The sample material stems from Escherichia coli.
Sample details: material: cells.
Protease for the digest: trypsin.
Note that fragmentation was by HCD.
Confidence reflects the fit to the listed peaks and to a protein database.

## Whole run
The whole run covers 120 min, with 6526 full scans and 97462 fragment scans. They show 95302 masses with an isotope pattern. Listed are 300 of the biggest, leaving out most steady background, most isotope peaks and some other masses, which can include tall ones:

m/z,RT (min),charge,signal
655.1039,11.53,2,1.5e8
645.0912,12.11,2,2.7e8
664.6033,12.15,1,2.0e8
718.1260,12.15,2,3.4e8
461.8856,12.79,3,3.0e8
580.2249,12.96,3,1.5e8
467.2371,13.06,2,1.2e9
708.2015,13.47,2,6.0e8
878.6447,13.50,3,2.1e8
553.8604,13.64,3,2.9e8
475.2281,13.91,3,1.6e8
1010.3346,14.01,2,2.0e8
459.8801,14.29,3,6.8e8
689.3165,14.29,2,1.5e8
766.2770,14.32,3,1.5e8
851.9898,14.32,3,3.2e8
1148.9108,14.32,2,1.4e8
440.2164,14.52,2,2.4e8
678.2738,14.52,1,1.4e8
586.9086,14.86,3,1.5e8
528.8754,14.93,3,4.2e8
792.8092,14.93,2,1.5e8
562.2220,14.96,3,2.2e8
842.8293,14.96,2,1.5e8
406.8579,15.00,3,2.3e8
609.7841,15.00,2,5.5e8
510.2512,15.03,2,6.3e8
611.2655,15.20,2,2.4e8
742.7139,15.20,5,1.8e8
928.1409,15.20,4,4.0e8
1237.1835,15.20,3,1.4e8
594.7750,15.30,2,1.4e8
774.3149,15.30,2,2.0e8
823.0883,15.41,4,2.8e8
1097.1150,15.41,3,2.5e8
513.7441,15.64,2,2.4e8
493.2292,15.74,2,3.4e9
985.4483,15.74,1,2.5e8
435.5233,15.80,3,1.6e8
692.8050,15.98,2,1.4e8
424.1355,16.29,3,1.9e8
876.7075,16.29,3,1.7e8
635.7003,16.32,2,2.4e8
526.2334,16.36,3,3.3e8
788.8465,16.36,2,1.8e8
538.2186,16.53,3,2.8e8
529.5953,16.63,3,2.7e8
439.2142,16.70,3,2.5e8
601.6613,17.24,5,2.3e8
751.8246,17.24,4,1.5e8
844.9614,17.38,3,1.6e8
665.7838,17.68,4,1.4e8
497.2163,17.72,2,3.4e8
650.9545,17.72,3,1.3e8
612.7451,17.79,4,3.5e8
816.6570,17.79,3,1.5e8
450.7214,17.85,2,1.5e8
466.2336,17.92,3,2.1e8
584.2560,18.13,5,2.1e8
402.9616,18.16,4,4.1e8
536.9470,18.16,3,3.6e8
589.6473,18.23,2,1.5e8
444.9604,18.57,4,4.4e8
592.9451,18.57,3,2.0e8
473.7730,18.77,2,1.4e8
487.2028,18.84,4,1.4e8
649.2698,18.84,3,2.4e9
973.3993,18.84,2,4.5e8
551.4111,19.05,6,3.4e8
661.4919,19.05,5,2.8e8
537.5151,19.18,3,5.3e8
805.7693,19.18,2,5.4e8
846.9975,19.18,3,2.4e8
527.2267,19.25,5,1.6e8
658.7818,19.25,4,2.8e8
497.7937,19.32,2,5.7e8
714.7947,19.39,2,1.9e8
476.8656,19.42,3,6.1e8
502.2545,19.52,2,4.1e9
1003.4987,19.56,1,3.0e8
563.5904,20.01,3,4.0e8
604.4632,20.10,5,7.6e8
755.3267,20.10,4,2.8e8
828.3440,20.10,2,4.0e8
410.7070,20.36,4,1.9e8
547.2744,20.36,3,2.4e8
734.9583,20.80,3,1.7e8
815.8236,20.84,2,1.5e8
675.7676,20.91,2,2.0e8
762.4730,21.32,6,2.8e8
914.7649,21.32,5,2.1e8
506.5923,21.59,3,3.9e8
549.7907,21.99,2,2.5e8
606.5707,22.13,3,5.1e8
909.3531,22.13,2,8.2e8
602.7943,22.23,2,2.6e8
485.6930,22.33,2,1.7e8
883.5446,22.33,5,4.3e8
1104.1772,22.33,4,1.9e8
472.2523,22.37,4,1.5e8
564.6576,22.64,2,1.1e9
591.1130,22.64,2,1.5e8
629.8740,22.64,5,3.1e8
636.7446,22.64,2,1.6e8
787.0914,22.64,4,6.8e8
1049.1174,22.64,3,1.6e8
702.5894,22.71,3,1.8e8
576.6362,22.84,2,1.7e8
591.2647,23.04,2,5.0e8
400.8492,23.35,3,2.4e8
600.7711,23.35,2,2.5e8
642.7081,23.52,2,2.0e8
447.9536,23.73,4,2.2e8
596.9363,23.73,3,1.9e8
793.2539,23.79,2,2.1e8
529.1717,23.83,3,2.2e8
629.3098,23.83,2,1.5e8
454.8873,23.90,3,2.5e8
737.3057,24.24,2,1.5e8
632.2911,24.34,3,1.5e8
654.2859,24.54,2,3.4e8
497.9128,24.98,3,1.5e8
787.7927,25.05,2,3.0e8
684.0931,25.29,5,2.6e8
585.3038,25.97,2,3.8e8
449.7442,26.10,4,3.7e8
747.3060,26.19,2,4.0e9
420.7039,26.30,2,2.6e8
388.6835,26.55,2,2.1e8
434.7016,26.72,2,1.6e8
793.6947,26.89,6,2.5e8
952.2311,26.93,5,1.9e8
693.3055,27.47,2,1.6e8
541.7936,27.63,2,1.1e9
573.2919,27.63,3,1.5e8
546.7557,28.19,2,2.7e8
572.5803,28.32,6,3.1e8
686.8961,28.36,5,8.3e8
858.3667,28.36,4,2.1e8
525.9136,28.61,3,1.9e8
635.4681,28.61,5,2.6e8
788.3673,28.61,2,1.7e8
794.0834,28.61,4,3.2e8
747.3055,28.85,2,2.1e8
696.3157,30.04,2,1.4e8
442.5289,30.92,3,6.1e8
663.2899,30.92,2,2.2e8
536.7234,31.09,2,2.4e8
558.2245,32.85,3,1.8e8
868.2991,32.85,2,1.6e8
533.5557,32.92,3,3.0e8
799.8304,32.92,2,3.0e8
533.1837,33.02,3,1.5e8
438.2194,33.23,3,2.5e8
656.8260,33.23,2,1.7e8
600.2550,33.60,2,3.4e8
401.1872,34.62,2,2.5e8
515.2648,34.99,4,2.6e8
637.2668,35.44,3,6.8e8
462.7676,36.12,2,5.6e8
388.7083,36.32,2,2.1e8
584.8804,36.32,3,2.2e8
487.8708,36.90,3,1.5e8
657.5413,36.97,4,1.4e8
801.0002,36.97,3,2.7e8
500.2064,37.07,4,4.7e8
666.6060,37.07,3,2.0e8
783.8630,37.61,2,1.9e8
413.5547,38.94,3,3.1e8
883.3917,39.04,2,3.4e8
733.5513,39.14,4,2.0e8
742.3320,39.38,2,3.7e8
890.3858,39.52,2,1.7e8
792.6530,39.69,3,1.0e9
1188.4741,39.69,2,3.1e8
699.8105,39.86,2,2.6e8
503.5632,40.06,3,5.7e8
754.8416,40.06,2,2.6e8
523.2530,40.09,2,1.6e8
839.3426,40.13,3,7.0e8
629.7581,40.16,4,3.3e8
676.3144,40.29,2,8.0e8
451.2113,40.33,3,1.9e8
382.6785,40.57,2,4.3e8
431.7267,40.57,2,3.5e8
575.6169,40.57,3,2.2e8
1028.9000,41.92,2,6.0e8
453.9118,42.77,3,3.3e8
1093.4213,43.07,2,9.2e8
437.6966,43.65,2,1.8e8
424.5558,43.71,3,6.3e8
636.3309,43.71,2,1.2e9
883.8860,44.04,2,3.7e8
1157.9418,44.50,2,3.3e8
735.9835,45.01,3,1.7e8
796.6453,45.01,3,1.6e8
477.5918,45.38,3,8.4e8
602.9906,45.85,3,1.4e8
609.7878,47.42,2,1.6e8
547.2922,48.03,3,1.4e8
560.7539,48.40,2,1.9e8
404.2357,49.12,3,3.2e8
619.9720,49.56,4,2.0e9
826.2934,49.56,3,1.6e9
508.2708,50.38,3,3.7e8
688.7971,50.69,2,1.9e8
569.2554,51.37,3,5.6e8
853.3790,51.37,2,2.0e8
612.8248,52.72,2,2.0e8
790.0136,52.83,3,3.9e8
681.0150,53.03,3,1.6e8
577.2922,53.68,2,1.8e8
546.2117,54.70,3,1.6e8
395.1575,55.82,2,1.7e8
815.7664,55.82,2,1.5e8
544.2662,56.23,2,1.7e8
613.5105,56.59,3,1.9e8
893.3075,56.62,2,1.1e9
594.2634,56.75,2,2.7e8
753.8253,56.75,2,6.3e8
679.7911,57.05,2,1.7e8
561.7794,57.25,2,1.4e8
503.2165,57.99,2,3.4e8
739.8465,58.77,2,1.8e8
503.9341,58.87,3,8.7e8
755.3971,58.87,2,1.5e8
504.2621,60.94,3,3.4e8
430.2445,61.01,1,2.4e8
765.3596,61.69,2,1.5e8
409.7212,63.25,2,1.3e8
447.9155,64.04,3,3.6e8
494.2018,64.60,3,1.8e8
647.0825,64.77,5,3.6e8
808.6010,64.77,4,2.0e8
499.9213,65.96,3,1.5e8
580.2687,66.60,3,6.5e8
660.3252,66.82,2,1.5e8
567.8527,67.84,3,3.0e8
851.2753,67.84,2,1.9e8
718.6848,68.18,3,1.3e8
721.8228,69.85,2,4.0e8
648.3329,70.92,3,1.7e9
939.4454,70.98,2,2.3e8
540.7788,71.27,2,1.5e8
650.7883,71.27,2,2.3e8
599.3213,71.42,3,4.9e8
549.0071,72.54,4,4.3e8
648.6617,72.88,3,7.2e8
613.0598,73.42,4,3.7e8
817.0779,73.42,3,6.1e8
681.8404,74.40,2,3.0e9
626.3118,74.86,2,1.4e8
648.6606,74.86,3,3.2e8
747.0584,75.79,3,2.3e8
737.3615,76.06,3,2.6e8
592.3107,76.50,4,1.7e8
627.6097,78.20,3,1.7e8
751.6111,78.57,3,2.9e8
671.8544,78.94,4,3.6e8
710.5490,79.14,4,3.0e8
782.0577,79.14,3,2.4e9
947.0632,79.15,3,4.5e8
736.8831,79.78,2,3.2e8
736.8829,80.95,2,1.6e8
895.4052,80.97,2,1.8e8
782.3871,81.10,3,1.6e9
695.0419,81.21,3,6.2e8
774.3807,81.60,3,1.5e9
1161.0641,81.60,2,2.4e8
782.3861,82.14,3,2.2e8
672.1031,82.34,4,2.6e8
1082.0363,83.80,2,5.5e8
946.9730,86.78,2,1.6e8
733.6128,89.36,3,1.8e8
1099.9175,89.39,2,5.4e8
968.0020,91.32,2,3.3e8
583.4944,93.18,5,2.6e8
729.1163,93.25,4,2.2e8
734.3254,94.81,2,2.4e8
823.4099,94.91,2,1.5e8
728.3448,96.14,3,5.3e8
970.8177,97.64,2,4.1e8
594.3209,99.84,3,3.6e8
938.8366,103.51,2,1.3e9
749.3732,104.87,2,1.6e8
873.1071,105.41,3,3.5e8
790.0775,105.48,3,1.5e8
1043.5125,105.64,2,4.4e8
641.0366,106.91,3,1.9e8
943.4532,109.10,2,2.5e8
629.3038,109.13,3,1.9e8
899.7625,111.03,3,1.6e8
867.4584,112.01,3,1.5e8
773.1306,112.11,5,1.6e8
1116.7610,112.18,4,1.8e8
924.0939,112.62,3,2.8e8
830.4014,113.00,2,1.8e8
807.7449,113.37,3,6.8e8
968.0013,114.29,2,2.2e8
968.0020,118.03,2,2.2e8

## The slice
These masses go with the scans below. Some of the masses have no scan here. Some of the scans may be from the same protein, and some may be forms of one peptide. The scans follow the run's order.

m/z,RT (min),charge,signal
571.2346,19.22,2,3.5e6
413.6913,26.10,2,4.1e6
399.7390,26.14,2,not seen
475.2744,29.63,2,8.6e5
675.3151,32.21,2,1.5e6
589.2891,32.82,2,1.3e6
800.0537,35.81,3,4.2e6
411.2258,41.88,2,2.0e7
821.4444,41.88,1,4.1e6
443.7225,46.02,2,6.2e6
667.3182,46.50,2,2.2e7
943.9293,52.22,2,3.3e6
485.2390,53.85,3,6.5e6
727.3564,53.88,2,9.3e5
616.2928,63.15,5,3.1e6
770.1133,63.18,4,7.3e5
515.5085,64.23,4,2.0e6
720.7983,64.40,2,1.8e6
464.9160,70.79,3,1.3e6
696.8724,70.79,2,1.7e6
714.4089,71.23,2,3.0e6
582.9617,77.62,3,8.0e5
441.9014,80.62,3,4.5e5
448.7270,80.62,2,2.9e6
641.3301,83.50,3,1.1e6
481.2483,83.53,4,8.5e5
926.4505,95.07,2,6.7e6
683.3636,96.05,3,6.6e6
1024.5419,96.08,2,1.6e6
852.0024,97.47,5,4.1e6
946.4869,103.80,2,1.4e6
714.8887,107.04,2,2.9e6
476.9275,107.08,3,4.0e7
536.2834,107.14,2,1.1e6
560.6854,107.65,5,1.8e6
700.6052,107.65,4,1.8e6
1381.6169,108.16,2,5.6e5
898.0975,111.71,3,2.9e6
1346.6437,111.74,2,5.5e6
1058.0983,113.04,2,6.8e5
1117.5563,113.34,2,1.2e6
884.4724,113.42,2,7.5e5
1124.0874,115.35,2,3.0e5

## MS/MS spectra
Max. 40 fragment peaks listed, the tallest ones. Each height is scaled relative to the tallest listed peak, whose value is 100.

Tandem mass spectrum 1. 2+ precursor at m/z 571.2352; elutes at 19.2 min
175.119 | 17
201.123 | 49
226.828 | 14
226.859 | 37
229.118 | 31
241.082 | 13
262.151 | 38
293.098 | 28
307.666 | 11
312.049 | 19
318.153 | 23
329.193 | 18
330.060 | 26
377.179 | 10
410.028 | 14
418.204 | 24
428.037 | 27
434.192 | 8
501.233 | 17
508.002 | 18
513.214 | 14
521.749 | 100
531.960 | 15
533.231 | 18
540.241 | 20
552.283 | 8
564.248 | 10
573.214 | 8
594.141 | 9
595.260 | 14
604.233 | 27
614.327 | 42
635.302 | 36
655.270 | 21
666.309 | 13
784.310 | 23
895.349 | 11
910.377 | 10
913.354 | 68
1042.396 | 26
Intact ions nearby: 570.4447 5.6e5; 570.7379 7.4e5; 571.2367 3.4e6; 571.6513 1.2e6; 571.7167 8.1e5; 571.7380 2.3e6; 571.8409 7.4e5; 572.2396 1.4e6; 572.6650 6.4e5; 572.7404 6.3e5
Assigned peaks: y1 at 175.119 | a2 at 201.123 | b2 at 229.118 | y2 at 262.151 | y3 at 377.179 | y4 at 540.241 | y5 at 655.270 | y6 at 784.310 | y7-H2O at 895.349 | y7 at 913.354 | y8 at 1042.396
Candidate: VEEEDYDSR (high, 99%)

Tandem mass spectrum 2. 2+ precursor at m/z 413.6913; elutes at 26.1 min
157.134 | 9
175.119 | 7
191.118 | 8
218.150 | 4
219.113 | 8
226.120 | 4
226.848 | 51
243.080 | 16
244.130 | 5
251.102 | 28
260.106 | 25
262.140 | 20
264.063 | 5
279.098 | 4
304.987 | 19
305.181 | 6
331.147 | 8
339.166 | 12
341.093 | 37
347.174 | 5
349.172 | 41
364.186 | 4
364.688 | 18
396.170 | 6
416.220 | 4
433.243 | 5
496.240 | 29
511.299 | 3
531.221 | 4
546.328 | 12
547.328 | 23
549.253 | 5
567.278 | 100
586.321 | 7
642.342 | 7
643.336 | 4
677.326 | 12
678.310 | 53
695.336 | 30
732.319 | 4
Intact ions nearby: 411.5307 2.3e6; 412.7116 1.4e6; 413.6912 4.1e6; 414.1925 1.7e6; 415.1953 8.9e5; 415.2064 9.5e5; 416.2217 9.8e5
Assigned peaks: AF-CO internal at 191.118 | AF internal at 219.113 | b2-NH3 at 243.080 | y2-H2O at 244.130 | b2 at 260.106 | y2 at 262.140 | b3 at 331.147 | y6-H2O++ at 339.166 | QAF internal at 347.174 | y3 at 349.172 | y4 at 496.240 | y5 at 567.278 | y6-H2O at 677.326 | y6-NH3 at 678.310 | y6 at 695.336
Candidate: MQAFSDK (high, 99%)

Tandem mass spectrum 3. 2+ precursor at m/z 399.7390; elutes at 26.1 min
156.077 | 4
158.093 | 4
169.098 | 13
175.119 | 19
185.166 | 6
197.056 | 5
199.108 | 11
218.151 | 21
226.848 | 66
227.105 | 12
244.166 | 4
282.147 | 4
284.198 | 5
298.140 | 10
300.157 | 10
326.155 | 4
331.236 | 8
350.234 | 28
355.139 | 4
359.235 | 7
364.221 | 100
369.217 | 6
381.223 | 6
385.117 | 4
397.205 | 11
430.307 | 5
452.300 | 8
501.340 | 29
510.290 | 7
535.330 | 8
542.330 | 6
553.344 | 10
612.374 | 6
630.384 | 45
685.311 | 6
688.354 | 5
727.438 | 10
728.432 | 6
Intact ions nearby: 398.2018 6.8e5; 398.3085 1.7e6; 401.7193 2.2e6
Assigned peaks: b2 at 169.098 | PE-CO internal at 199.108 | y2 at 218.151 | PE internal at 227.105 | EAV-H2O internal at 282.147 | AVI internal at 284.198 | b3 at 298.140 | EAV internal at 300.157 | y3 at 331.236 | y7++ at 364.221 | y4 at 430.307 | y5 at 501.340 | PEAVI internal at 510.290 | y6-H2O at 612.374 | y6 at 630.384 | y7 at 727.438
Candidate: APEAVIAK (high, 99%)

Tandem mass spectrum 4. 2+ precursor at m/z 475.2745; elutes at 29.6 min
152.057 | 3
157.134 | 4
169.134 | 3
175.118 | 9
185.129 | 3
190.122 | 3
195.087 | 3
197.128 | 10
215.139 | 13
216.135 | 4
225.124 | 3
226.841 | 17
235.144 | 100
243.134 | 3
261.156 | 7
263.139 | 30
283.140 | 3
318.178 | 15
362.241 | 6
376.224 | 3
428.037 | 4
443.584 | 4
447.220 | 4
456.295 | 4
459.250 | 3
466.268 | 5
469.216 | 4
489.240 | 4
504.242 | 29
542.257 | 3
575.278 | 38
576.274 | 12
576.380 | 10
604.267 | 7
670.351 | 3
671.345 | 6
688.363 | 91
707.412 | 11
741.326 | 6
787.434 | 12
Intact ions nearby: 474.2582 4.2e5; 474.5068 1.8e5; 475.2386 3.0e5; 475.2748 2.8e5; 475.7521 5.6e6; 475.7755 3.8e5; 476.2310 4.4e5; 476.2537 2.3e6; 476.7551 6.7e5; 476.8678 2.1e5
Assigned peaks: a2 at 215.139 | b2-H2O at 225.124 | b2 at 243.134 | y3 at 362.241 | precursor-H2O++ at 466.268 | y5 at 576.380 | y6 at 707.412
Candidate: ELMTISKK (fairly high, 90%)
Probable co-eluting peptide: YVLAGEGNK, charge 2, m/z 475.75; its peaks: y2 at 261.156 | b2 at 263.139 | y3 at 318.178 | b3 at 376.224 | y4 at 447.220 | y5 at 504.242 | y6 at 575.278 | y7 at 688.363 | y8 at 787.434

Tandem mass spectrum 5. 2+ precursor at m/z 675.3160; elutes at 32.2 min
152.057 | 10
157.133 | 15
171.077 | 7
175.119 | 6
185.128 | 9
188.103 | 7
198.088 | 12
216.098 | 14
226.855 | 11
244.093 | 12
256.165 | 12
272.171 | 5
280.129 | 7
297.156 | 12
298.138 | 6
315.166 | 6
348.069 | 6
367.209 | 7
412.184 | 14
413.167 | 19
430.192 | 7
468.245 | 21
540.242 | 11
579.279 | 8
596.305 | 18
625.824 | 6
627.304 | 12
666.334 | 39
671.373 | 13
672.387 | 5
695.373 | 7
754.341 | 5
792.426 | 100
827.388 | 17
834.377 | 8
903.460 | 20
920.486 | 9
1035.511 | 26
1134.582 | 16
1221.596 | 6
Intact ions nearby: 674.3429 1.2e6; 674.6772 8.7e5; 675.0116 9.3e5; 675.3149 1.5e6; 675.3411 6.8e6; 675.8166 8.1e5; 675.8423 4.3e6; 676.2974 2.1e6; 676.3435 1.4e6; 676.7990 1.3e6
Assigned peaks: y3-H2O at 315.166 | y6 at 671.373
Candidate: TGNMM(+15.99)QPQLADK (low, 40%); or TGNM(+15.99)MQPQLADK (very low, 20%)
Probable co-eluting peptide: QSVDQPVQTGYK, charge 2, m/z 675.34; its peaks: b2 at 216.098 | b4 at 430.192 | y4 at 468.245 | y5 at 596.305 | y6 at 695.373 | y7 at 792.426 | y8 at 920.486 | y9 at 1035.511 | y10 at 1134.582

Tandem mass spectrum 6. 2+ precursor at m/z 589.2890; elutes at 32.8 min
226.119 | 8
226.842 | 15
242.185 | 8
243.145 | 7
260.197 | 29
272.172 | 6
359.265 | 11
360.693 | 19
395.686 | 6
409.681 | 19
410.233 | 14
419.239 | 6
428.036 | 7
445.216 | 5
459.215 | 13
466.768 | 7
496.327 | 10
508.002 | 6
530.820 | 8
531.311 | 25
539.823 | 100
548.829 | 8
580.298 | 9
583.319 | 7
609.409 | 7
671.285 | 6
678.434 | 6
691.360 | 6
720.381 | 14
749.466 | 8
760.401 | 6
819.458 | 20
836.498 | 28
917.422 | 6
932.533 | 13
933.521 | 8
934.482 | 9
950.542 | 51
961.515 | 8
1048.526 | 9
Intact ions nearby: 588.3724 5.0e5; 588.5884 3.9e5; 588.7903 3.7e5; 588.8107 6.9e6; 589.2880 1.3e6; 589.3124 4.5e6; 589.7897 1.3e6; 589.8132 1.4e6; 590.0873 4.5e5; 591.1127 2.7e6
Assigned peaks: y6 at 760.401
Candidate: ASQMHYELAK (low, 60%)

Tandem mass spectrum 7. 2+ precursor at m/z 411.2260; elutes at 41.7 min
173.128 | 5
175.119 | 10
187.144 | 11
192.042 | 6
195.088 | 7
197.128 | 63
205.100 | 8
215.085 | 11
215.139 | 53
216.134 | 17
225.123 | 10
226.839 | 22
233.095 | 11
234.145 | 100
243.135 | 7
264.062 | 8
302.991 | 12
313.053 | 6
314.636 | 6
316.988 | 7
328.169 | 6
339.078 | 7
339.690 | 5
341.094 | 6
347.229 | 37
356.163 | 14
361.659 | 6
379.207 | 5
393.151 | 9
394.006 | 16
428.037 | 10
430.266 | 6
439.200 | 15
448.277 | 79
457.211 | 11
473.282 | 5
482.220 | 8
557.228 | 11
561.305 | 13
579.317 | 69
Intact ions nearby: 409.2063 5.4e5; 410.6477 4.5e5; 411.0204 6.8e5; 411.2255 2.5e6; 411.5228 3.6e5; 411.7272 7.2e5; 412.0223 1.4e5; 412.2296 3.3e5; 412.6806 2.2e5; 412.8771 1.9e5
Against scan 4, the neutral mass is about 128.10 Da lighter. Recurring here: that scan's b2. Moved by the same mass: scan 4's y3 to 234.145 (y2 here), y5 to 448.277 (y4 here), y6 to 579.317 (y5 here).
Assigned peaks: MT-CO internal at 205.100 | MT-H2O internal at 215.085 | a2 at 215.139 | y2-H2O at 216.134 | b2-H2O at 225.123 | MT internal at 233.095 | y2 at 234.145 | b2 at 243.135 | y3 at 347.229 | b3-H2O at 356.163 | y4-H2O at 430.266 | y4 at 448.277 | b4-H2O at 457.211 | y5-H2O at 561.305 | y5 at 579.317
Candidate: ELMTISK (high, 98%)

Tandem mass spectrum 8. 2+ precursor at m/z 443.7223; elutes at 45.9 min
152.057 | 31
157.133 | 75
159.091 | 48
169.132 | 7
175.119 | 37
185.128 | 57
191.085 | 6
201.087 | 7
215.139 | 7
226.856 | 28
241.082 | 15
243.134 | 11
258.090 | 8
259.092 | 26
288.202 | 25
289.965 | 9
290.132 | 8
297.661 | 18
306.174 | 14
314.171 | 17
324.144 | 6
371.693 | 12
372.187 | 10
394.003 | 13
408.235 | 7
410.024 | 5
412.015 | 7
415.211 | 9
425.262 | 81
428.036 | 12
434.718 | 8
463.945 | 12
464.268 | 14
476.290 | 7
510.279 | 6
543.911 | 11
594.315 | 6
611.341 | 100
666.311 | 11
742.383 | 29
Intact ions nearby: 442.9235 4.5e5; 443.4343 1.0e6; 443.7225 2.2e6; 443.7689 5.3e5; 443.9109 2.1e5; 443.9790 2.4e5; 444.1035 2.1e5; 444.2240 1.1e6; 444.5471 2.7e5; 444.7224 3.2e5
Assigned peaks: immonium W at 159.091 | y1 at 175.119 | b3-H2O at 258.090 | y2 at 288.202 | y4-NH3++ at 297.661 | y4++ at 306.174 | WH internal at 324.144 | y5++ at 371.693 | y3-NH3 at 408.235 | y6++ at 415.211 | y3 at 425.262 | precursor-H2O++ at 434.718 | y4-NH3 at 594.315 | y4 at 611.341 | y5 at 742.383
Candidate: GSMWHIR (high, 99%)

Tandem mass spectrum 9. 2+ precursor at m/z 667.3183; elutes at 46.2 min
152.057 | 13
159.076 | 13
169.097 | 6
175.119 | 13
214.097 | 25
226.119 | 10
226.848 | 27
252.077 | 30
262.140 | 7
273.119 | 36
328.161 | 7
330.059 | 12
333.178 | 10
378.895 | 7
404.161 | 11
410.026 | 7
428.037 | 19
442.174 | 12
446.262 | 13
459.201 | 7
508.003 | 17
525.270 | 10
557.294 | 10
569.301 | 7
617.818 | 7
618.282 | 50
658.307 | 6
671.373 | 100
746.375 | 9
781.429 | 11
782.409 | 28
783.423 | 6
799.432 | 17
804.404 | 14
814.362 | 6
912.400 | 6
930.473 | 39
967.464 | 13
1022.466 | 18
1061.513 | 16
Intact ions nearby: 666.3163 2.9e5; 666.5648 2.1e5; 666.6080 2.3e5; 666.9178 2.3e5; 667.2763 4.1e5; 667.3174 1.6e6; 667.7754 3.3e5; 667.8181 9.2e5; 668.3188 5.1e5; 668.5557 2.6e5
Assigned peaks: b2 at 159.076 | QP internal at 226.119 | y2 at 262.140 | b3 at 273.119 | y3 at 333.178 | b4 at 404.161 | y4 at 446.262 | PQLAD internal at 525.270 | y5-NH3 at 557.294 | precursor-H2O++ at 658.307 | y6 at 671.373 | y7-H2O at 781.429 | y7-NH3 at 782.409 | y7 at 799.432 | y8 at 930.473 | y9 at 1061.513
Candidate: TGNMMQPQLADK (high, 99%)

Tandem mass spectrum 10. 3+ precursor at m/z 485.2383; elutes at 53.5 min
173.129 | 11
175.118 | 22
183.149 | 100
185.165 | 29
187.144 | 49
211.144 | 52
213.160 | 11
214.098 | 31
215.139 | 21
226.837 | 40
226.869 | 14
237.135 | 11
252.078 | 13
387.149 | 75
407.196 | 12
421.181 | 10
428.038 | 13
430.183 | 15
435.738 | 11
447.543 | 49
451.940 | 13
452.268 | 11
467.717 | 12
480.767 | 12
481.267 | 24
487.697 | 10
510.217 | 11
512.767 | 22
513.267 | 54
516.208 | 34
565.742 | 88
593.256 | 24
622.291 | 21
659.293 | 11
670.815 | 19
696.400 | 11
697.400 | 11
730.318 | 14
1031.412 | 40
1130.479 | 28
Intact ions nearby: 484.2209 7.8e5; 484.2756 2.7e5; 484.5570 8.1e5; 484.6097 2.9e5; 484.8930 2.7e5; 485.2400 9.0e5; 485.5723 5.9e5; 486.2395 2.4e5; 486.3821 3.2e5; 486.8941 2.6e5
Assigned peaks: a2 at 183.149 | IV-CO internal at 185.165 | b2 at 211.144 | IV internal at 213.160 | y3 at 407.196 | y7-H2O++ at 421.181 | y7++ at 430.183 | y12+++ at 447.543 | y8++ at 487.697 | y9++ at 516.208 | y10++ at 565.742 | y5 at 593.256 | y11++ at 622.291 | y12++ at 670.815 | y6 at 730.318 | y9 at 1031.412 | y10 at 1130.479
Candidate: IPIVGDEHADMEK (high, 99%)

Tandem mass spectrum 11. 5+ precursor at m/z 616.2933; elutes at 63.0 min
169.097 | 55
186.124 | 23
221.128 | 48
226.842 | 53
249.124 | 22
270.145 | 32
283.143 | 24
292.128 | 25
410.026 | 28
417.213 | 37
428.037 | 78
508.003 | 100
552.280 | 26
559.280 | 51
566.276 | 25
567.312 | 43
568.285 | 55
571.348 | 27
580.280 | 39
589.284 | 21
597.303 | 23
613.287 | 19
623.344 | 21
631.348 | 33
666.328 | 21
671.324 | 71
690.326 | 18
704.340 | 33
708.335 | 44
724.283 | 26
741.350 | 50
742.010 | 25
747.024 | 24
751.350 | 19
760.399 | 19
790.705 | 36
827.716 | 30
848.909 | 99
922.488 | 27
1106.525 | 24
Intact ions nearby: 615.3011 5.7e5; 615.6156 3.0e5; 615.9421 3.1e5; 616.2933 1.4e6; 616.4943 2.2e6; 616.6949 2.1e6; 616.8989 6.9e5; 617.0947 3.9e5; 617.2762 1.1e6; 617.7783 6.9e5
Assigned peaks: b2 at 169.097 | b3 at 270.145 | b4 at 417.213 | a5 at 552.280 | y15+++ at 566.276 | b5 at 580.280 | y10++ at 589.284 | y5 at 623.344 | b6-H2O at 690.326 | y19+++ at 704.340 | b6 at 708.335 | y20+++ at 747.024 | y6 at 760.399 | y21+++ at 790.705 | y15++ at 848.909 | y9 at 1106.525
Candidate: PATFYQMQDNGKPVEGHASQMHYELAK (fairly high, 90%)

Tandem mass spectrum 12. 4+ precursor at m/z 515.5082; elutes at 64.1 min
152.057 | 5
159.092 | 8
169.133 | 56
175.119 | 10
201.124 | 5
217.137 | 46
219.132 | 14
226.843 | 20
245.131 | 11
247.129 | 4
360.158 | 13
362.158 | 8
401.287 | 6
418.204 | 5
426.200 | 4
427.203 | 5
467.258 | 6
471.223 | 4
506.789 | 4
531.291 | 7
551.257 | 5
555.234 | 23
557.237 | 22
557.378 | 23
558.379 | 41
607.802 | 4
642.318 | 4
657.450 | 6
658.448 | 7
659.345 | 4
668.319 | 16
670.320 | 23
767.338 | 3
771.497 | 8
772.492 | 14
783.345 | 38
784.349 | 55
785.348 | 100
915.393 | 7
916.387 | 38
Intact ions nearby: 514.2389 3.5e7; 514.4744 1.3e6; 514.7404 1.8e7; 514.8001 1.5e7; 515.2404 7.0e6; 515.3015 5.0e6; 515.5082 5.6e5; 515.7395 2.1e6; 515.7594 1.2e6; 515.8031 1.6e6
Assigned peaks: immonium W at 159.092 | y1 at 175.119 | y3 at 418.204 | y4 at 531.291 | b9++ at 551.257 | b10++ at 607.802 | y5-NH3 at 642.318 | y5 at 659.345
Candidate: VQEQLDHHNLWQLENR (fairly high, 90%)
Probable co-eluting peptide: LMDLGC(+57.02)YR, charge 2, m/z 514.24; its peaks: b2 at 245.131 | b3 at 360.158 | y4 at 555.234 | y5 at 668.319 | y6 at 783.345

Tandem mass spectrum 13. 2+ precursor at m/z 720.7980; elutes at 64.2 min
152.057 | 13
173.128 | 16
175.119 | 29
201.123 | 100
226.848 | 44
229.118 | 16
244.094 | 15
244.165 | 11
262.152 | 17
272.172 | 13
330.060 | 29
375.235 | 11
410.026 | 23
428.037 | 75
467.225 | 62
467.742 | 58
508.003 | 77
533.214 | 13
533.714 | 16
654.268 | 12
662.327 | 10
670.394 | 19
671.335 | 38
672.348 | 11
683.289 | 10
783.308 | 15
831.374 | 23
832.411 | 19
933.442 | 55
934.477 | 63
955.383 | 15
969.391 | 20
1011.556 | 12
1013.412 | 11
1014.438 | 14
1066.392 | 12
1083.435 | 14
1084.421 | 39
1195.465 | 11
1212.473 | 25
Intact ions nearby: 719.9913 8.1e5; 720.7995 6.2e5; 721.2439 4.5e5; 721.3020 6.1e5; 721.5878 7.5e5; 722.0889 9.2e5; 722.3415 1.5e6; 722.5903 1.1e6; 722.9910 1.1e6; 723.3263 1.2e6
Assigned peaks: y1 at 175.119 | a2 at 201.123 | b2 at 229.118 | y2 at 262.152 | y3 at 375.235 | y6-H2O++ at 533.714 | y4 at 783.308 | y5 at 969.391 | y6 at 1084.421 | y7 at 1212.473
Candidate: DIQDWC(+305.07)ISR (fairly high, 90%)

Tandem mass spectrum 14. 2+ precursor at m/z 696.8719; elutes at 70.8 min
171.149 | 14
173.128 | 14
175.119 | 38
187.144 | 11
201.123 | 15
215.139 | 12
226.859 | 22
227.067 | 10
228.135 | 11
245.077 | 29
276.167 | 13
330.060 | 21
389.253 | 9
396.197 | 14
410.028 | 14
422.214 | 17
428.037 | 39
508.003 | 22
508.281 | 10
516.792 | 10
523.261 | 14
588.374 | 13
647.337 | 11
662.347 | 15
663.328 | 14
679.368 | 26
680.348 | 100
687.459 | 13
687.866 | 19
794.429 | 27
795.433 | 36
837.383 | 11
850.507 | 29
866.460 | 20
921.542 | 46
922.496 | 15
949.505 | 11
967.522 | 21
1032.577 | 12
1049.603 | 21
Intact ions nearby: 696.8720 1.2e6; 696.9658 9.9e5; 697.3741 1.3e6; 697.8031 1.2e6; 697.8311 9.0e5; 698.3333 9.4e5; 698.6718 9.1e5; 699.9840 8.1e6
Assigned peaks: b2-H2O at 227.067 | b2 at 245.077 | y9-NH3++ at 516.792 | y5 at 588.374 | precursor-H2O++ at 687.866 | y7 at 850.507 | y8 at 921.542 | y9-NH3 at 1032.577 | y9 at 1049.603
Candidate: EDVQAYVKEAIK (fairly high, 90%)

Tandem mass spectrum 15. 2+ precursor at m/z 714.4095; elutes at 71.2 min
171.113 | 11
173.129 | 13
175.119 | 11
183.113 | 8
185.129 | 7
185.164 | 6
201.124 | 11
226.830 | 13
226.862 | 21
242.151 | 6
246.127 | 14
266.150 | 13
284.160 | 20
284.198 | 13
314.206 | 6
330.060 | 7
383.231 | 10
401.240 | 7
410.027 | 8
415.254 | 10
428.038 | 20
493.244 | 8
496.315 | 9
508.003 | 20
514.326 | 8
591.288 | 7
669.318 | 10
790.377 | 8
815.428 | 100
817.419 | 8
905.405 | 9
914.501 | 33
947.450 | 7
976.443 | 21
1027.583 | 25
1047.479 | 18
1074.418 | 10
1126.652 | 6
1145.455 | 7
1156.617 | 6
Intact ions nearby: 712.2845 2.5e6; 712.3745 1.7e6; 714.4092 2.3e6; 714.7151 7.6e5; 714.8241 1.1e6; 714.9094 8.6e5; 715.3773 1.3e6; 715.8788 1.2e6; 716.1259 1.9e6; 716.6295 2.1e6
Assigned peaks: a2 at 173.129 | b2-H2O at 183.113 | b2 at 201.124 | QL internal at 242.151 | b3-H2O at 284.160 | TVL internal at 314.206 | b4-H2O at 383.231 | b4 at 401.240 | TTVL internal at 415.254 | b5-H2O at 496.315 | b5 at 514.326 | PSQLQD internal at 669.318 | y7 at 815.428 | y8 at 914.501 | y9 at 1027.583 | y10 at 1126.652
Candidate: VTTVLVPSQLQDK (fairly high, 90%)

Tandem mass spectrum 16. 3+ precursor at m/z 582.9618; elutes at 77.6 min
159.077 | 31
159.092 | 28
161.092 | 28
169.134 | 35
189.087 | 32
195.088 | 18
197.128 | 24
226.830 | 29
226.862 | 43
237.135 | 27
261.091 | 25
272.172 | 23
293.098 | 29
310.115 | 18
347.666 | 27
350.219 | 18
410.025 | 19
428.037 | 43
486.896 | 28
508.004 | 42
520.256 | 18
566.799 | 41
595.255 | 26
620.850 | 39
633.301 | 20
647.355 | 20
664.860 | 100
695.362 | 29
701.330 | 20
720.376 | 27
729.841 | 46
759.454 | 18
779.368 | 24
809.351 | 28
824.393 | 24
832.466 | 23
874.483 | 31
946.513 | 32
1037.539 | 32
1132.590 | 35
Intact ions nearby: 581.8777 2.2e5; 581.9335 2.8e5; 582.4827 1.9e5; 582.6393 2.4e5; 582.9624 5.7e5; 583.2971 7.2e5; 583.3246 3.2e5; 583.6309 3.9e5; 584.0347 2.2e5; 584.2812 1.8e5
Assigned peaks: b2 at 159.077 | immonium W at 159.092 | y2 at 272.172 | y9++ at 566.799 | y5 at 647.355 | y11++ at 664.860 | y12-H2O++ at 720.376 | b13-NH3++ at 729.841 | y7 at 832.466 | y8 at 946.513 | y9 at 1132.590
Candidate: SAMEPVWNGKEFVPR (high, 99%)

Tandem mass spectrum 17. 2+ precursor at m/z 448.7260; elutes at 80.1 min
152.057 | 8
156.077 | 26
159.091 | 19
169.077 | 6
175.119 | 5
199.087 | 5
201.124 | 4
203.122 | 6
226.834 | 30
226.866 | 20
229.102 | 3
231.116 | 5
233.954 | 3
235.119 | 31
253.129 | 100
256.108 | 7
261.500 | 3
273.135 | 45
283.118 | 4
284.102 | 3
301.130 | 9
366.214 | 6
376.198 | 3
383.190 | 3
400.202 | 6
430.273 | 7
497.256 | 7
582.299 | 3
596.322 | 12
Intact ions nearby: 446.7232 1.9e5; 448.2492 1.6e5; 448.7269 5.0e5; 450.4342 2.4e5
Assigned peaks: y1 at 156.077 | immonium W at 159.091 | VM-CO internal at 203.122 | VM internal at 231.116 | y2-H2O at 235.119 | y2 at 253.129 | a2 at 273.135 | b2-H2O at 283.118 | b2-NH3 at 284.102 | b2 at 301.130 | y3 at 366.214 | b3 at 400.202 | y4 at 497.256 | y5 at 596.322
Candidate: NWVMIPH (high, 99%)

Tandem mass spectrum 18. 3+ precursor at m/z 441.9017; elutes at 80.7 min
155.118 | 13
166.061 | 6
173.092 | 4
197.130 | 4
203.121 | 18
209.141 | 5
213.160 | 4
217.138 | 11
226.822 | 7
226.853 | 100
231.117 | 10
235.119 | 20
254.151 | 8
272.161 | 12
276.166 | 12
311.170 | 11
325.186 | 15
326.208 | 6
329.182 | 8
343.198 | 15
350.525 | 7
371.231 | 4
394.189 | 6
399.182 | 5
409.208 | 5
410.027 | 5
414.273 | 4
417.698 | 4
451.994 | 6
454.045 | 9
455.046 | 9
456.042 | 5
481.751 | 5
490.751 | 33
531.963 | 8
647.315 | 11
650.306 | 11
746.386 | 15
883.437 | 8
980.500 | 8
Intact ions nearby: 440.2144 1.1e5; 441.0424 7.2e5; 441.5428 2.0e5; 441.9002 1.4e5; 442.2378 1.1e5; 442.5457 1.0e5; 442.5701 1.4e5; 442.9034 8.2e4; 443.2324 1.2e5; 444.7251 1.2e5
Assigned peaks: a2 at 203.121 | b2 at 231.117 | y3 at 409.208 | y8-H2O++ at 481.751 | y8++ at 490.751 | y5 at 647.315 | y6 at 746.386 | y7 at 883.437 | y8 at 980.500
Candidate: VMIPHVTHFDK (high, 99%)

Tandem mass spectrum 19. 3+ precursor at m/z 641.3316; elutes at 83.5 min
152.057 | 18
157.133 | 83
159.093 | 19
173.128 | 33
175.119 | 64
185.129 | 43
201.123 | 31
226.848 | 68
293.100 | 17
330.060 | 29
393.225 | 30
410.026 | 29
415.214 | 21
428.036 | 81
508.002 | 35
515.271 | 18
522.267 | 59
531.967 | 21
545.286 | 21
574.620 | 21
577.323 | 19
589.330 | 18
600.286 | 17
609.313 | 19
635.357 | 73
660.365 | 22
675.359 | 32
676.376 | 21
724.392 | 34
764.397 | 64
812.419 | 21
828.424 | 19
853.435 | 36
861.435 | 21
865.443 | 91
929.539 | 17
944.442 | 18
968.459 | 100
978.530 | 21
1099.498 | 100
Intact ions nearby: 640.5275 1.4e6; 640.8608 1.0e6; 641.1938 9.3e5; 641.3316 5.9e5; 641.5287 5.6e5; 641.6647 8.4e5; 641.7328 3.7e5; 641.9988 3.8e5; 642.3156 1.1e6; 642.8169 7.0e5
Assigned peaks: a2 at 173.128 | y1 at 175.119 | b2 at 201.123 | y3 at 393.225 | b7++ at 415.214 | y4 at 522.267 | y14+++ at 574.620 | b5 at 600.286 | y5 at 635.357 | y6 at 764.397 | y14++ at 861.435 | y7 at 865.443 | b8 at 944.442 | y8 at 978.530
Candidate: VTHFDKTDITELEAFR (high, 99%)

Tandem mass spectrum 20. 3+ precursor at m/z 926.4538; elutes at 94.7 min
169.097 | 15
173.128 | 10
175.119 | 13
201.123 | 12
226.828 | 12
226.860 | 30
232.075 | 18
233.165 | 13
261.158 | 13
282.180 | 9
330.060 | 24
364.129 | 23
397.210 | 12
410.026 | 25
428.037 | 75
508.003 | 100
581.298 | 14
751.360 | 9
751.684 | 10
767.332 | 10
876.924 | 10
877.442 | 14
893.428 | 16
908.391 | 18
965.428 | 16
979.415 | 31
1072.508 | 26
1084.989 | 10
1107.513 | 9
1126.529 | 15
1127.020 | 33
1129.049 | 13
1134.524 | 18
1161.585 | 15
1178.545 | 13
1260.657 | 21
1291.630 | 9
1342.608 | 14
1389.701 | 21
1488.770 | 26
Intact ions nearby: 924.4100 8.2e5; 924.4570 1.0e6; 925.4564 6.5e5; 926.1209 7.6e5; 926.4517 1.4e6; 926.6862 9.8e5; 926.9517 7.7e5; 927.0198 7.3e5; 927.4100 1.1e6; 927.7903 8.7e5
Assigned peaks: y1 at 175.119 | a2 at 233.165 | b2 at 261.158 | y6 at 767.332 | y15++ at 893.428 | y8 at 979.415 | y19++ at 1072.508 | y9 at 1107.513 | y20++ at 1129.049 | y10 at 1178.545 | y11 at 1291.630
Candidate: IFTSALGTAEPYAYIAKPDYGNEER with an M+1 precursor (fairly high, 90%)

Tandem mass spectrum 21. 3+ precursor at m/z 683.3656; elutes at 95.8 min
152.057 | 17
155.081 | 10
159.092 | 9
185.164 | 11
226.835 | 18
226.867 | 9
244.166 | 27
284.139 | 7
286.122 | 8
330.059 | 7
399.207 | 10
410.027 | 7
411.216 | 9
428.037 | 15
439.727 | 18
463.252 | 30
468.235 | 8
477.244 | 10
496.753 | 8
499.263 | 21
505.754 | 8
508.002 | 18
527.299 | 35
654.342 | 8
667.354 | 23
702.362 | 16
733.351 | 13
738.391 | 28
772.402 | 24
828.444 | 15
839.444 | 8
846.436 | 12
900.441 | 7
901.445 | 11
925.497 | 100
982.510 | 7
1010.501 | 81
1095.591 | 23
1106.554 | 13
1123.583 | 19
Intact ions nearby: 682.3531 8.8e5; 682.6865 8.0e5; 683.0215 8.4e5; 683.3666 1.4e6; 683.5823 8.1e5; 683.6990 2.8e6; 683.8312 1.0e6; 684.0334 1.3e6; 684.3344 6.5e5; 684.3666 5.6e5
Assigned peaks: PG internal at 155.081 | immonium W at 159.092 | y2 at 244.166 | PW internal at 284.139 | PGM internal at 286.122 | IPGM internal at 399.207 | b9-H2O++ at 411.216 | b10-H2O++ at 439.727 | y8++ at 463.252 | b11-H2O++ at 468.235 | b11++ at 477.244 | b12-H2O++ at 496.753 | b5 at 499.263 | b12++ at 505.754 | y4 at 527.299 | b7 at 667.354 | b8 at 738.391 | y7 at 828.444 | b9 at 839.444 | y8 at 925.497 | a12 at 982.510 | b12 at 1010.501 | a13 at 1095.591 | b13-NH3 at 1106.554 | b13 at 1123.583
Candidate: RAEAAPAATGGGIPGMLPWPK (high, 99%)

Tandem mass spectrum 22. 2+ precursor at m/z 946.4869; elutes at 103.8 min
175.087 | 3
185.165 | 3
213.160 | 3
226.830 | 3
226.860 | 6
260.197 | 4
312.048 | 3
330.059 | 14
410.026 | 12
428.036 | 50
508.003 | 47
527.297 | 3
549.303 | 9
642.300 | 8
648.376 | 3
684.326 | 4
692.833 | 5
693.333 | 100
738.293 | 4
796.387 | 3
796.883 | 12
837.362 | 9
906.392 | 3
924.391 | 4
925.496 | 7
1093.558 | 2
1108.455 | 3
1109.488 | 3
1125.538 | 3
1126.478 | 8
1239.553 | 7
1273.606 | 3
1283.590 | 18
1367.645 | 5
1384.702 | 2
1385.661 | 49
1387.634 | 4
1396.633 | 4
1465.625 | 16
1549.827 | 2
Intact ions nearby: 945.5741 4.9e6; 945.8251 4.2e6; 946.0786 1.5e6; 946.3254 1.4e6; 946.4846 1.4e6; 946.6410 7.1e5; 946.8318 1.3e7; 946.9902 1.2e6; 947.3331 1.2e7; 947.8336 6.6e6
Assigned peaks: y4 at 527.297 | y8 at 925.496 | y16 at 1549.827
Candidate: AEAAPAATGGGIPGMLPWPK (low, 60%)

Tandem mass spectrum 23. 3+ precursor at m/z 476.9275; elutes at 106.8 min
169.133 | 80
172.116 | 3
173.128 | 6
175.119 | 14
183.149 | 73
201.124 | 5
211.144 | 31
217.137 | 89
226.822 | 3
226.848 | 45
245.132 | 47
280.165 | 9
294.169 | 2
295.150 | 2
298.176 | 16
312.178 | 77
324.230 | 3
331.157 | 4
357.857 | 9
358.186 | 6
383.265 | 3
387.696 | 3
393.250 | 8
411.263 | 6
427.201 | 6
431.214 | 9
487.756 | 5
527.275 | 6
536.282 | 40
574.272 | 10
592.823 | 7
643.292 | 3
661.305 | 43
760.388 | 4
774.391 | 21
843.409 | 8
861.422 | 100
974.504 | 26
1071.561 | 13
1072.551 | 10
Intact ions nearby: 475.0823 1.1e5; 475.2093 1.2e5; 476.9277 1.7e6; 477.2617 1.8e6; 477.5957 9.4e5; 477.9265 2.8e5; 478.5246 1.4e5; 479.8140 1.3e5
Assigned peaks: IS-CO internal at 173.128 | y1 at 175.119 | LP-CO internal at 183.149 | IS internal at 201.124 | LP internal at 211.144 | a2 at 217.137 | b2 at 245.132 | PIS-H2O internal at 280.165 | y2-H2O at 294.169 | y2-NH3 at 295.150 | PIS internal at 298.176 | y2 at 312.178 | LPI internal at 324.230 | y5++ at 331.157 | y9+++ at 357.857 | y6++ at 387.696 | LPIS internal at 411.263 | y3 at 427.201 | y7++ at 431.214 | y8++ at 487.756 | y9-H2O++ at 527.275 | y9++ at 536.282 | y4 at 574.272 | y10++ at 592.823 | y5-H2O at 643.292 | y5 at 661.305 | y6 at 774.391 | y7-H2O at 843.409 | y7 at 861.422 | y8 at 974.504 | y9 at 1071.561
Candidate: LMLPISLSFDHR (high, 99%)

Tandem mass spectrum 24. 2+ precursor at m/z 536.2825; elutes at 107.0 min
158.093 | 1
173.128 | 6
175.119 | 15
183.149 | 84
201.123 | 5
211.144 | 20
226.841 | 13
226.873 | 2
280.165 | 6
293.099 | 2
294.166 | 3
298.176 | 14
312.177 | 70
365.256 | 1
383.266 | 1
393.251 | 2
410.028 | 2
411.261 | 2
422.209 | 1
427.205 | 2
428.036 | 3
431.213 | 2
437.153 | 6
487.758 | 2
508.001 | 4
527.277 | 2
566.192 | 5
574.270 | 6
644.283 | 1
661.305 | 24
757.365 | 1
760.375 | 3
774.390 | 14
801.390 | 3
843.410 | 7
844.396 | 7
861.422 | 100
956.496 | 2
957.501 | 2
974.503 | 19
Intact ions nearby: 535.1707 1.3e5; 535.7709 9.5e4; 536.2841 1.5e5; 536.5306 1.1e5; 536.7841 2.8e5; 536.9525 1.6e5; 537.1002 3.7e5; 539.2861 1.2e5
Compared with scan 23, this peptide measures about 357.21 Da lighter. The peaks in common include that scan's y3, y4, y5, y6, y7, y7++, y8 and y8++.
Assigned peaks: y1-NH3 at 158.093 | IS-CO internal at 173.128 | y1 at 175.119 | a2 at 183.149 | IS internal at 201.123 | b2 at 211.144 | b3-H2O at 280.165 | y2-H2O at 294.166 | b3 at 298.176 | y2 at 312.177 | a4 at 383.266 | b4-H2O at 393.251 | b4 at 411.261 | y7-H2O++ at 422.209 | y3 at 427.205 | y7++ at 431.213 | y8++ at 487.758 | precursor-H2O++ at 527.277 | y4 at 574.270 | y5-NH3 at 644.283 | y5 at 661.305 | y6-NH3 at 757.365 | y6 at 774.390 | y7-H2O at 843.410 | y7-NH3 at 844.396 | y7 at 861.422 | y8-H2O at 956.496 | y8 at 974.503
Candidate: PISLSFDHR (high, 99%)

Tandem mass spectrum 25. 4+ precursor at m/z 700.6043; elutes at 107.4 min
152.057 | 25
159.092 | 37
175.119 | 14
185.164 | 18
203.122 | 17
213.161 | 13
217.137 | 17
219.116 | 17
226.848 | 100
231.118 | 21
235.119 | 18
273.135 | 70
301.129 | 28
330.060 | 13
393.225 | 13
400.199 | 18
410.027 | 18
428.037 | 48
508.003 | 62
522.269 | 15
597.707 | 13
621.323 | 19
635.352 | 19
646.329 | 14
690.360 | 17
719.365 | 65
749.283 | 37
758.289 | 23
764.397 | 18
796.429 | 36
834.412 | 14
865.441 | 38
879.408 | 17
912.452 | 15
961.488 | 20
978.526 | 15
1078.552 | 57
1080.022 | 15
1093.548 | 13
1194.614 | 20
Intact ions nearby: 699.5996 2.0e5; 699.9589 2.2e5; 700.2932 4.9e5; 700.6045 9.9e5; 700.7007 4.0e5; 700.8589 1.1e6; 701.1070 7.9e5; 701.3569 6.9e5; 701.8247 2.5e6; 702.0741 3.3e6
Compared with scan 19, this peptide measures about 877.42 Da heavier. Recurring here: scan 19's y1, y3, y4, y5, y6, y7 and y8. Moved by the same mass: scan 19's b2 to 1078.552 (b9 here).
Assigned peaks: immonium W at 159.092 | y1 at 175.119 | VM-CO internal at 203.122 | VM internal at 231.118 | PH internal at 235.119 | a2 at 273.135 | b2 at 301.129 | y3 at 393.225 | b3 at 400.199 | y4 at 522.269 | y5 at 635.352 | y12++ at 719.365 | y6 at 764.397 | y7 at 865.441 | y16++ at 961.488 | y8 at 978.526 | b9 at 1078.552 | y9 at 1093.548
Candidate: NWVMIPHVTHFDKTDITELEAFR (high, 99%)

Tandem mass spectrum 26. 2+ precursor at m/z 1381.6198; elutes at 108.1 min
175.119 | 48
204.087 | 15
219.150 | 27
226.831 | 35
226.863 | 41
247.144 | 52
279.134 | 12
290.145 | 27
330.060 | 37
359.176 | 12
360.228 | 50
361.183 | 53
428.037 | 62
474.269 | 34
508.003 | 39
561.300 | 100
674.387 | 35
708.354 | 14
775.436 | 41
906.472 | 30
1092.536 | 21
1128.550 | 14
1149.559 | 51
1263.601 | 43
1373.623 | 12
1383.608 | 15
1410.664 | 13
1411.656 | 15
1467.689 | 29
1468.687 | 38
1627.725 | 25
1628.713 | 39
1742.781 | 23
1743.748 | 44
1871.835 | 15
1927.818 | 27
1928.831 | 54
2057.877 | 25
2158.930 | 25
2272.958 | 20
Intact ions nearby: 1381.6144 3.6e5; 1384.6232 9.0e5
Assigned peaks: y1 at 175.119 | a2 at 219.150 | b2 at 247.144 | y2 at 290.145 | LMN internal at 359.176 | b3 at 360.228 | y3 at 361.183 | y4 at 474.269 | y5 at 561.300 | y6 at 674.387 | y7 at 775.436 | y8 at 906.472 | y10 at 1092.536 | y11 at 1149.559 | y12 at 1263.601 | y13 at 1410.664 | y13 iso1 at 1411.656 | y14 at 1467.689 | y14 iso1 at 1468.687 | y15 at 1627.725 | y18 at 1927.818 | y18 iso1 at 1928.831
Candidate: FVLMNTEGQDC(+57.02)GFNGGEMTLSLADR (high, 99%)

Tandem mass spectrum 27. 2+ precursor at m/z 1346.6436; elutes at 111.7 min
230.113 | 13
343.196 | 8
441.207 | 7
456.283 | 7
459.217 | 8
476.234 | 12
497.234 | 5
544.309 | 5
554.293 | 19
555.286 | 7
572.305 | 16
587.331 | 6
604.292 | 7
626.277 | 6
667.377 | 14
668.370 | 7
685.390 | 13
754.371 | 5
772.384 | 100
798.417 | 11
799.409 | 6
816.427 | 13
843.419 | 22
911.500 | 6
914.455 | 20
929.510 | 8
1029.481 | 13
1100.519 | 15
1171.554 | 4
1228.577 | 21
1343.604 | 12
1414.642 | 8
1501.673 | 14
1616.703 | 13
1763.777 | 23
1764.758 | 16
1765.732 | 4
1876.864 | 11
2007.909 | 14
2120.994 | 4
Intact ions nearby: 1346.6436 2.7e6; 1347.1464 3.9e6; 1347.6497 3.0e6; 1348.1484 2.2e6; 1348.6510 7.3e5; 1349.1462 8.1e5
Assigned peaks: b2 at 230.113 | TGAL internal at 343.196 | b5-H2O at 441.207 | b5 at 459.217 | y4 at 476.234 | PAQAE internal at 497.234 | a6 at 544.309 | b6-H2O at 554.293 | b6 at 572.305 | y5 at 604.292 | PAQAEE internal at 626.277 | b7-H2O at 667.377 | b7 at 685.390 | y7-H2O at 754.371 | y7 at 772.384 | b8-H2O at 798.417 | b8-NH3 at 799.409 | b8 at 816.427 | y8 at 843.419 | b9-H2O at 911.500 | y9 at 914.455 | b9 at 929.510 | y10 at 1029.481 | y11 at 1100.519 | y12 at 1171.554 | y13 at 1228.577 | y14 at 1343.604 | y15 at 1414.642 | y16 at 1501.673 | y17 at 1616.703 | y18 at 1763.777 | y19 at 1876.864 | y20 at 2007.909 | y21 at 2120.994
Candidate: TQTGALIMIFDSADGAADAAPAQAEEK (high, 98%)

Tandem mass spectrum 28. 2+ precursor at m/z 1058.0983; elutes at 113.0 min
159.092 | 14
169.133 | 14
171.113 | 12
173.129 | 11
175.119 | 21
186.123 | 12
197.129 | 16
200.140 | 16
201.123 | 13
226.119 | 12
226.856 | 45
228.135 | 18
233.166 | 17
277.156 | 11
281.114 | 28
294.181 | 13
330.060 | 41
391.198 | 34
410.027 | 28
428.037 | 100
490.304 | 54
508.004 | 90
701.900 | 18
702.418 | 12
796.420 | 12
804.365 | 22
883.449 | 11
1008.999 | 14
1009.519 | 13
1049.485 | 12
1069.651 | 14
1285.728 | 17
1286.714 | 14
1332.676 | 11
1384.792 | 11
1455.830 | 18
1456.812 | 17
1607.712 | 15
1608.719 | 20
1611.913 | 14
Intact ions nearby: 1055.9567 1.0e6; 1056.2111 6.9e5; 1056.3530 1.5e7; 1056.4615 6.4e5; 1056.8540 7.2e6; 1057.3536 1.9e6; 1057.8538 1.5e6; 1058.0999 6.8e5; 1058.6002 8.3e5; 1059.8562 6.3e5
Assigned peaks: GVA internal at 228.135 | b2 at 277.156 | y2 at 294.181 | b3 at 391.198 | y4 at 490.304 | y10 at 1069.651 | y12 at 1285.728 | y13 at 1384.792 | y14 at 1455.830 | y16 at 1611.913
Candidate: YINIGVAVDTPNGLVVPVFK (fairly high, 90%)

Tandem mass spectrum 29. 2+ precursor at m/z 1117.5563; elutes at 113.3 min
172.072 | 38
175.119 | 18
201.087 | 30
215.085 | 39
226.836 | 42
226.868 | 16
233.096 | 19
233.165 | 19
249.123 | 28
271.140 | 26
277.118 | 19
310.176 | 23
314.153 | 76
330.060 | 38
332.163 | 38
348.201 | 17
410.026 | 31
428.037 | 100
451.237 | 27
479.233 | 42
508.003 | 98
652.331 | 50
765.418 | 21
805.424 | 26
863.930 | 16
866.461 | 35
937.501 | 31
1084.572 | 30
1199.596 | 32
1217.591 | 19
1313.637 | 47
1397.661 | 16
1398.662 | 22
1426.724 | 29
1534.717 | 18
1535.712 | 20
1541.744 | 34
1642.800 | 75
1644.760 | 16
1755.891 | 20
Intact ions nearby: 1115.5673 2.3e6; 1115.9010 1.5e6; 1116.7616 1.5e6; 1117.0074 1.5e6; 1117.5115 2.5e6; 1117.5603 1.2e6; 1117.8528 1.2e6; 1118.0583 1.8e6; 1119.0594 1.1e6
Assigned peaks: b2-H2O at 215.085 | b2 at 233.096 | y2 at 310.176 | b3-H2O at 314.153 | b3 at 332.163 | a4 at 451.237 | b4 at 479.233 | y5 at 652.331 | y6 at 765.418 | y7 at 866.461 | y8 at 937.501 | y9 at 1084.572 | y10 at 1199.596 | y11 at 1313.637 | y12 at 1426.724 | y13 at 1541.744 | y14 at 1642.800 | y15 at 1755.891
Candidate: MTVFITDLNDFATINEVYK (high, 99%)

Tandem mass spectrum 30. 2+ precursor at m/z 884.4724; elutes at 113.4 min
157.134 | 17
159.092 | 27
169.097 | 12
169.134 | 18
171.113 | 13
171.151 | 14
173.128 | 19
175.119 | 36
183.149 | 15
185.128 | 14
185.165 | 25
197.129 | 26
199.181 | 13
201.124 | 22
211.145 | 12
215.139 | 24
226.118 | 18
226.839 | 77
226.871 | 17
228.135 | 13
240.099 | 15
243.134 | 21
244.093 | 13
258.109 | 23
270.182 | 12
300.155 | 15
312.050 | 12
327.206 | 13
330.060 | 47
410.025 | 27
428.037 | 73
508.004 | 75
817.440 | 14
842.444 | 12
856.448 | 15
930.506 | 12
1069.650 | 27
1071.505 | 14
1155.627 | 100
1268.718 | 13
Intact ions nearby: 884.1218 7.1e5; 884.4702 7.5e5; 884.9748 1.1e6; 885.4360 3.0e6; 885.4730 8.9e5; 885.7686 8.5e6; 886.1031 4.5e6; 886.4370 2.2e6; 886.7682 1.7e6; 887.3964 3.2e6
Assigned peaks: y2-NH3 at 201.124 | a2 at 215.139 | b2 at 243.134 | y7 at 817.440 | y8 at 930.506 | y10 at 1155.627 | y11 at 1268.718
Candidate: ELEQLPQLLEDLEAK (fairly high, 90%)

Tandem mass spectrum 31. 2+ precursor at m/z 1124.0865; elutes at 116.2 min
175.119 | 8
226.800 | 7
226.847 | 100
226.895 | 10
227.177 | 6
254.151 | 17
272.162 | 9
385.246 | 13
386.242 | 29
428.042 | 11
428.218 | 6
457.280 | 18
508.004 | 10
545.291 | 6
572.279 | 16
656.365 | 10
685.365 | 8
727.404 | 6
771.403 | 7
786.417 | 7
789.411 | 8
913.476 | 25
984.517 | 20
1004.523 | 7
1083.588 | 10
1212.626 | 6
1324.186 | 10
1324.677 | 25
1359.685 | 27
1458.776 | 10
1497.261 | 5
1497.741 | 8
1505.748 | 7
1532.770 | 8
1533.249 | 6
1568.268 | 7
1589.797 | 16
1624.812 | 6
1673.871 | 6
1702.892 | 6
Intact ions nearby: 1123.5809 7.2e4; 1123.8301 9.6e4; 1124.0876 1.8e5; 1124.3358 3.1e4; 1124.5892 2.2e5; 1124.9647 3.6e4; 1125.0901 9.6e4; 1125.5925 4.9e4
Assigned peaks: LI internal at 227.177 | y3-NH3 at 272.162 | y4 at 386.242 | y5 at 457.280 | b6 at 545.291 | y8 at 656.365 | y9 at 727.404 | b8-H2O at 771.403 | b8 at 789.411 | y11 at 913.476 | y12 at 984.517 | y13 at 1083.588 | y14 at 1212.626 | y15 at 1359.685 | y16 at 1458.776 | y17 at 1589.797 | y18 at 1702.892
Candidate: VSTGSLIMVFEVAGEAGAAAPAAK (high, 99%)

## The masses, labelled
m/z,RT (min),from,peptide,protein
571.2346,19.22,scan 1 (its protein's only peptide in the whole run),VEEEDYDSR,nadR (rests on one peptide)
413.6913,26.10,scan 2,MQAFSDK,lptA
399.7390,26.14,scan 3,APEAVIAK,valS
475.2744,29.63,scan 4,ELMTISKK,aceF
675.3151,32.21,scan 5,TGNMM(+15.99)QPQLADK (only a guess),"valS, if the peptide is right"
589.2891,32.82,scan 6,ASQMHYELAK (uncertain),"lptA, if the peptide is right"
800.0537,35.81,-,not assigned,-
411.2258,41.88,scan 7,ELMTISK,aceF
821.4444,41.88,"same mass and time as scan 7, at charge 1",ELMTISK,aceF
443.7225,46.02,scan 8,GSMWHIR,valS
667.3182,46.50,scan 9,TGNMMQPQLADK,valS
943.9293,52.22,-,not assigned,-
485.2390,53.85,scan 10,IPIVGDEHADMEK,valS
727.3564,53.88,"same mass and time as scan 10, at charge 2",IPIVGDEHADMEK,valS
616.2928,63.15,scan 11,PATFYQMQDNGKPVEGHASQMHYELAK,lptA
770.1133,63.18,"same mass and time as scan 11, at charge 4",PATFYQMQDNGKPVEGHASQMHYELAK,lptA
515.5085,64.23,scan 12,VQEQLDHHNLWQLENR,uup
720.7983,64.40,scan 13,DIQDWC(+305.07)ISR,valS
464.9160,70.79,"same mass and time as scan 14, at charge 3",EDVQAYVKEAIK,aceF
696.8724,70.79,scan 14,EDVQAYVKEAIK,aceF
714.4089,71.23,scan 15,VTTVLVPSQLQDK,lptA
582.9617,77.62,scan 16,SAMEPVWNGKEFVPR,aceF
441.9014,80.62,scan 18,VMIPHVTHFDK,aceF
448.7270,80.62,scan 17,NWVMIPH,aceF
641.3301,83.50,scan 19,VTHFDKTDITELEAFR,aceF
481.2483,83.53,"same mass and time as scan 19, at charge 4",VTHFDKTDITELEAFR,aceF
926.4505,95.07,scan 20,IFTSALGTAEPYAYIAKPDYGNEER with an M+1 precursor,-
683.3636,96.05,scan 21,RAEAAPAATGGGIPGMLPWPK,aceF
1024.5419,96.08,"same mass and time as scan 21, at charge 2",RAEAAPAATGGGIPGMLPWPK,aceF
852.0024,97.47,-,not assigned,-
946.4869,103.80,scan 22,AEAAPAATGGGIPGMLPWPK (uncertain),"aceF, if the peptide is right"
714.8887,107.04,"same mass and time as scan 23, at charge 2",LMLPISLSFDHR,aceF
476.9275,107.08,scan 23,LMLPISLSFDHR,aceF
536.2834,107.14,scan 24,PISLSFDHR,aceF
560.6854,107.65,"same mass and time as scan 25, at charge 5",NWVMIPHVTHFDKTDITELEAFR,aceF
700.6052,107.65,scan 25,NWVMIPHVTHFDKTDITELEAFR,aceF
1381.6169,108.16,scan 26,FVLMNTEGQDC(+57.02)GFNGGEMTLSLADR,valS
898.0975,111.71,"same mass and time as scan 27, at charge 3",TQTGALIMIFDSADGAADAAPAQAEEK,aceF
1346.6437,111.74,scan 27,TQTGALIMIFDSADGAADAAPAQAEEK,aceF
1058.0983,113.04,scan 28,YINIGVAVDTPNGLVVPVFK,aceF
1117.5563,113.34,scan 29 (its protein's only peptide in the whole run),MTVFITDLNDFATINEVYK,tdcF (rests on one peptide)
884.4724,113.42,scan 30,ELEQLPQLLEDLEAK,uup
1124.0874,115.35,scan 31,VSTGSLIMVFEVAGEAGAAAPAAK,aceF

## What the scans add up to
- Scans 2, 11 and 15: 3 peptides of Lipopolysaccharide export system protein LptA (lptA, P0ADV3). These scans cover residues 92-118, 150-156 and 160-172 of its 185 residues. Scan 6 may belong here too.
- Scans 3, 8, 9, 10, 13 and 26: 6 peptides of Valine--tRNA ligase (valS, Q8XCB3). These scans cover residues 195-201, 259-271, 419-427, 582-593, 651-675 and 919-926 of its 951 residues. Scan 5 may belong here too.
- Scans 4, 7, 14, 16, 17, 18, 19, 21, 23, 24, 25, 27, 28 and 31: 14 peptides of Dihydrolipoyllysine-residue acetyltransferase component of pyruvate dehydrogenase complex (aceF, P06959). These scans cover residues 65-91, 168-191, 359-391, 419-441, 493-512, 525-532 and 578-604 of its 630 residues. Scan 22 may belong here too.
- Scans 12 and 30: 2 peptides of ATP-binding protein Uup (uup, P43672). These scans cover residues 123-138 and 569-583 of its 635 residues.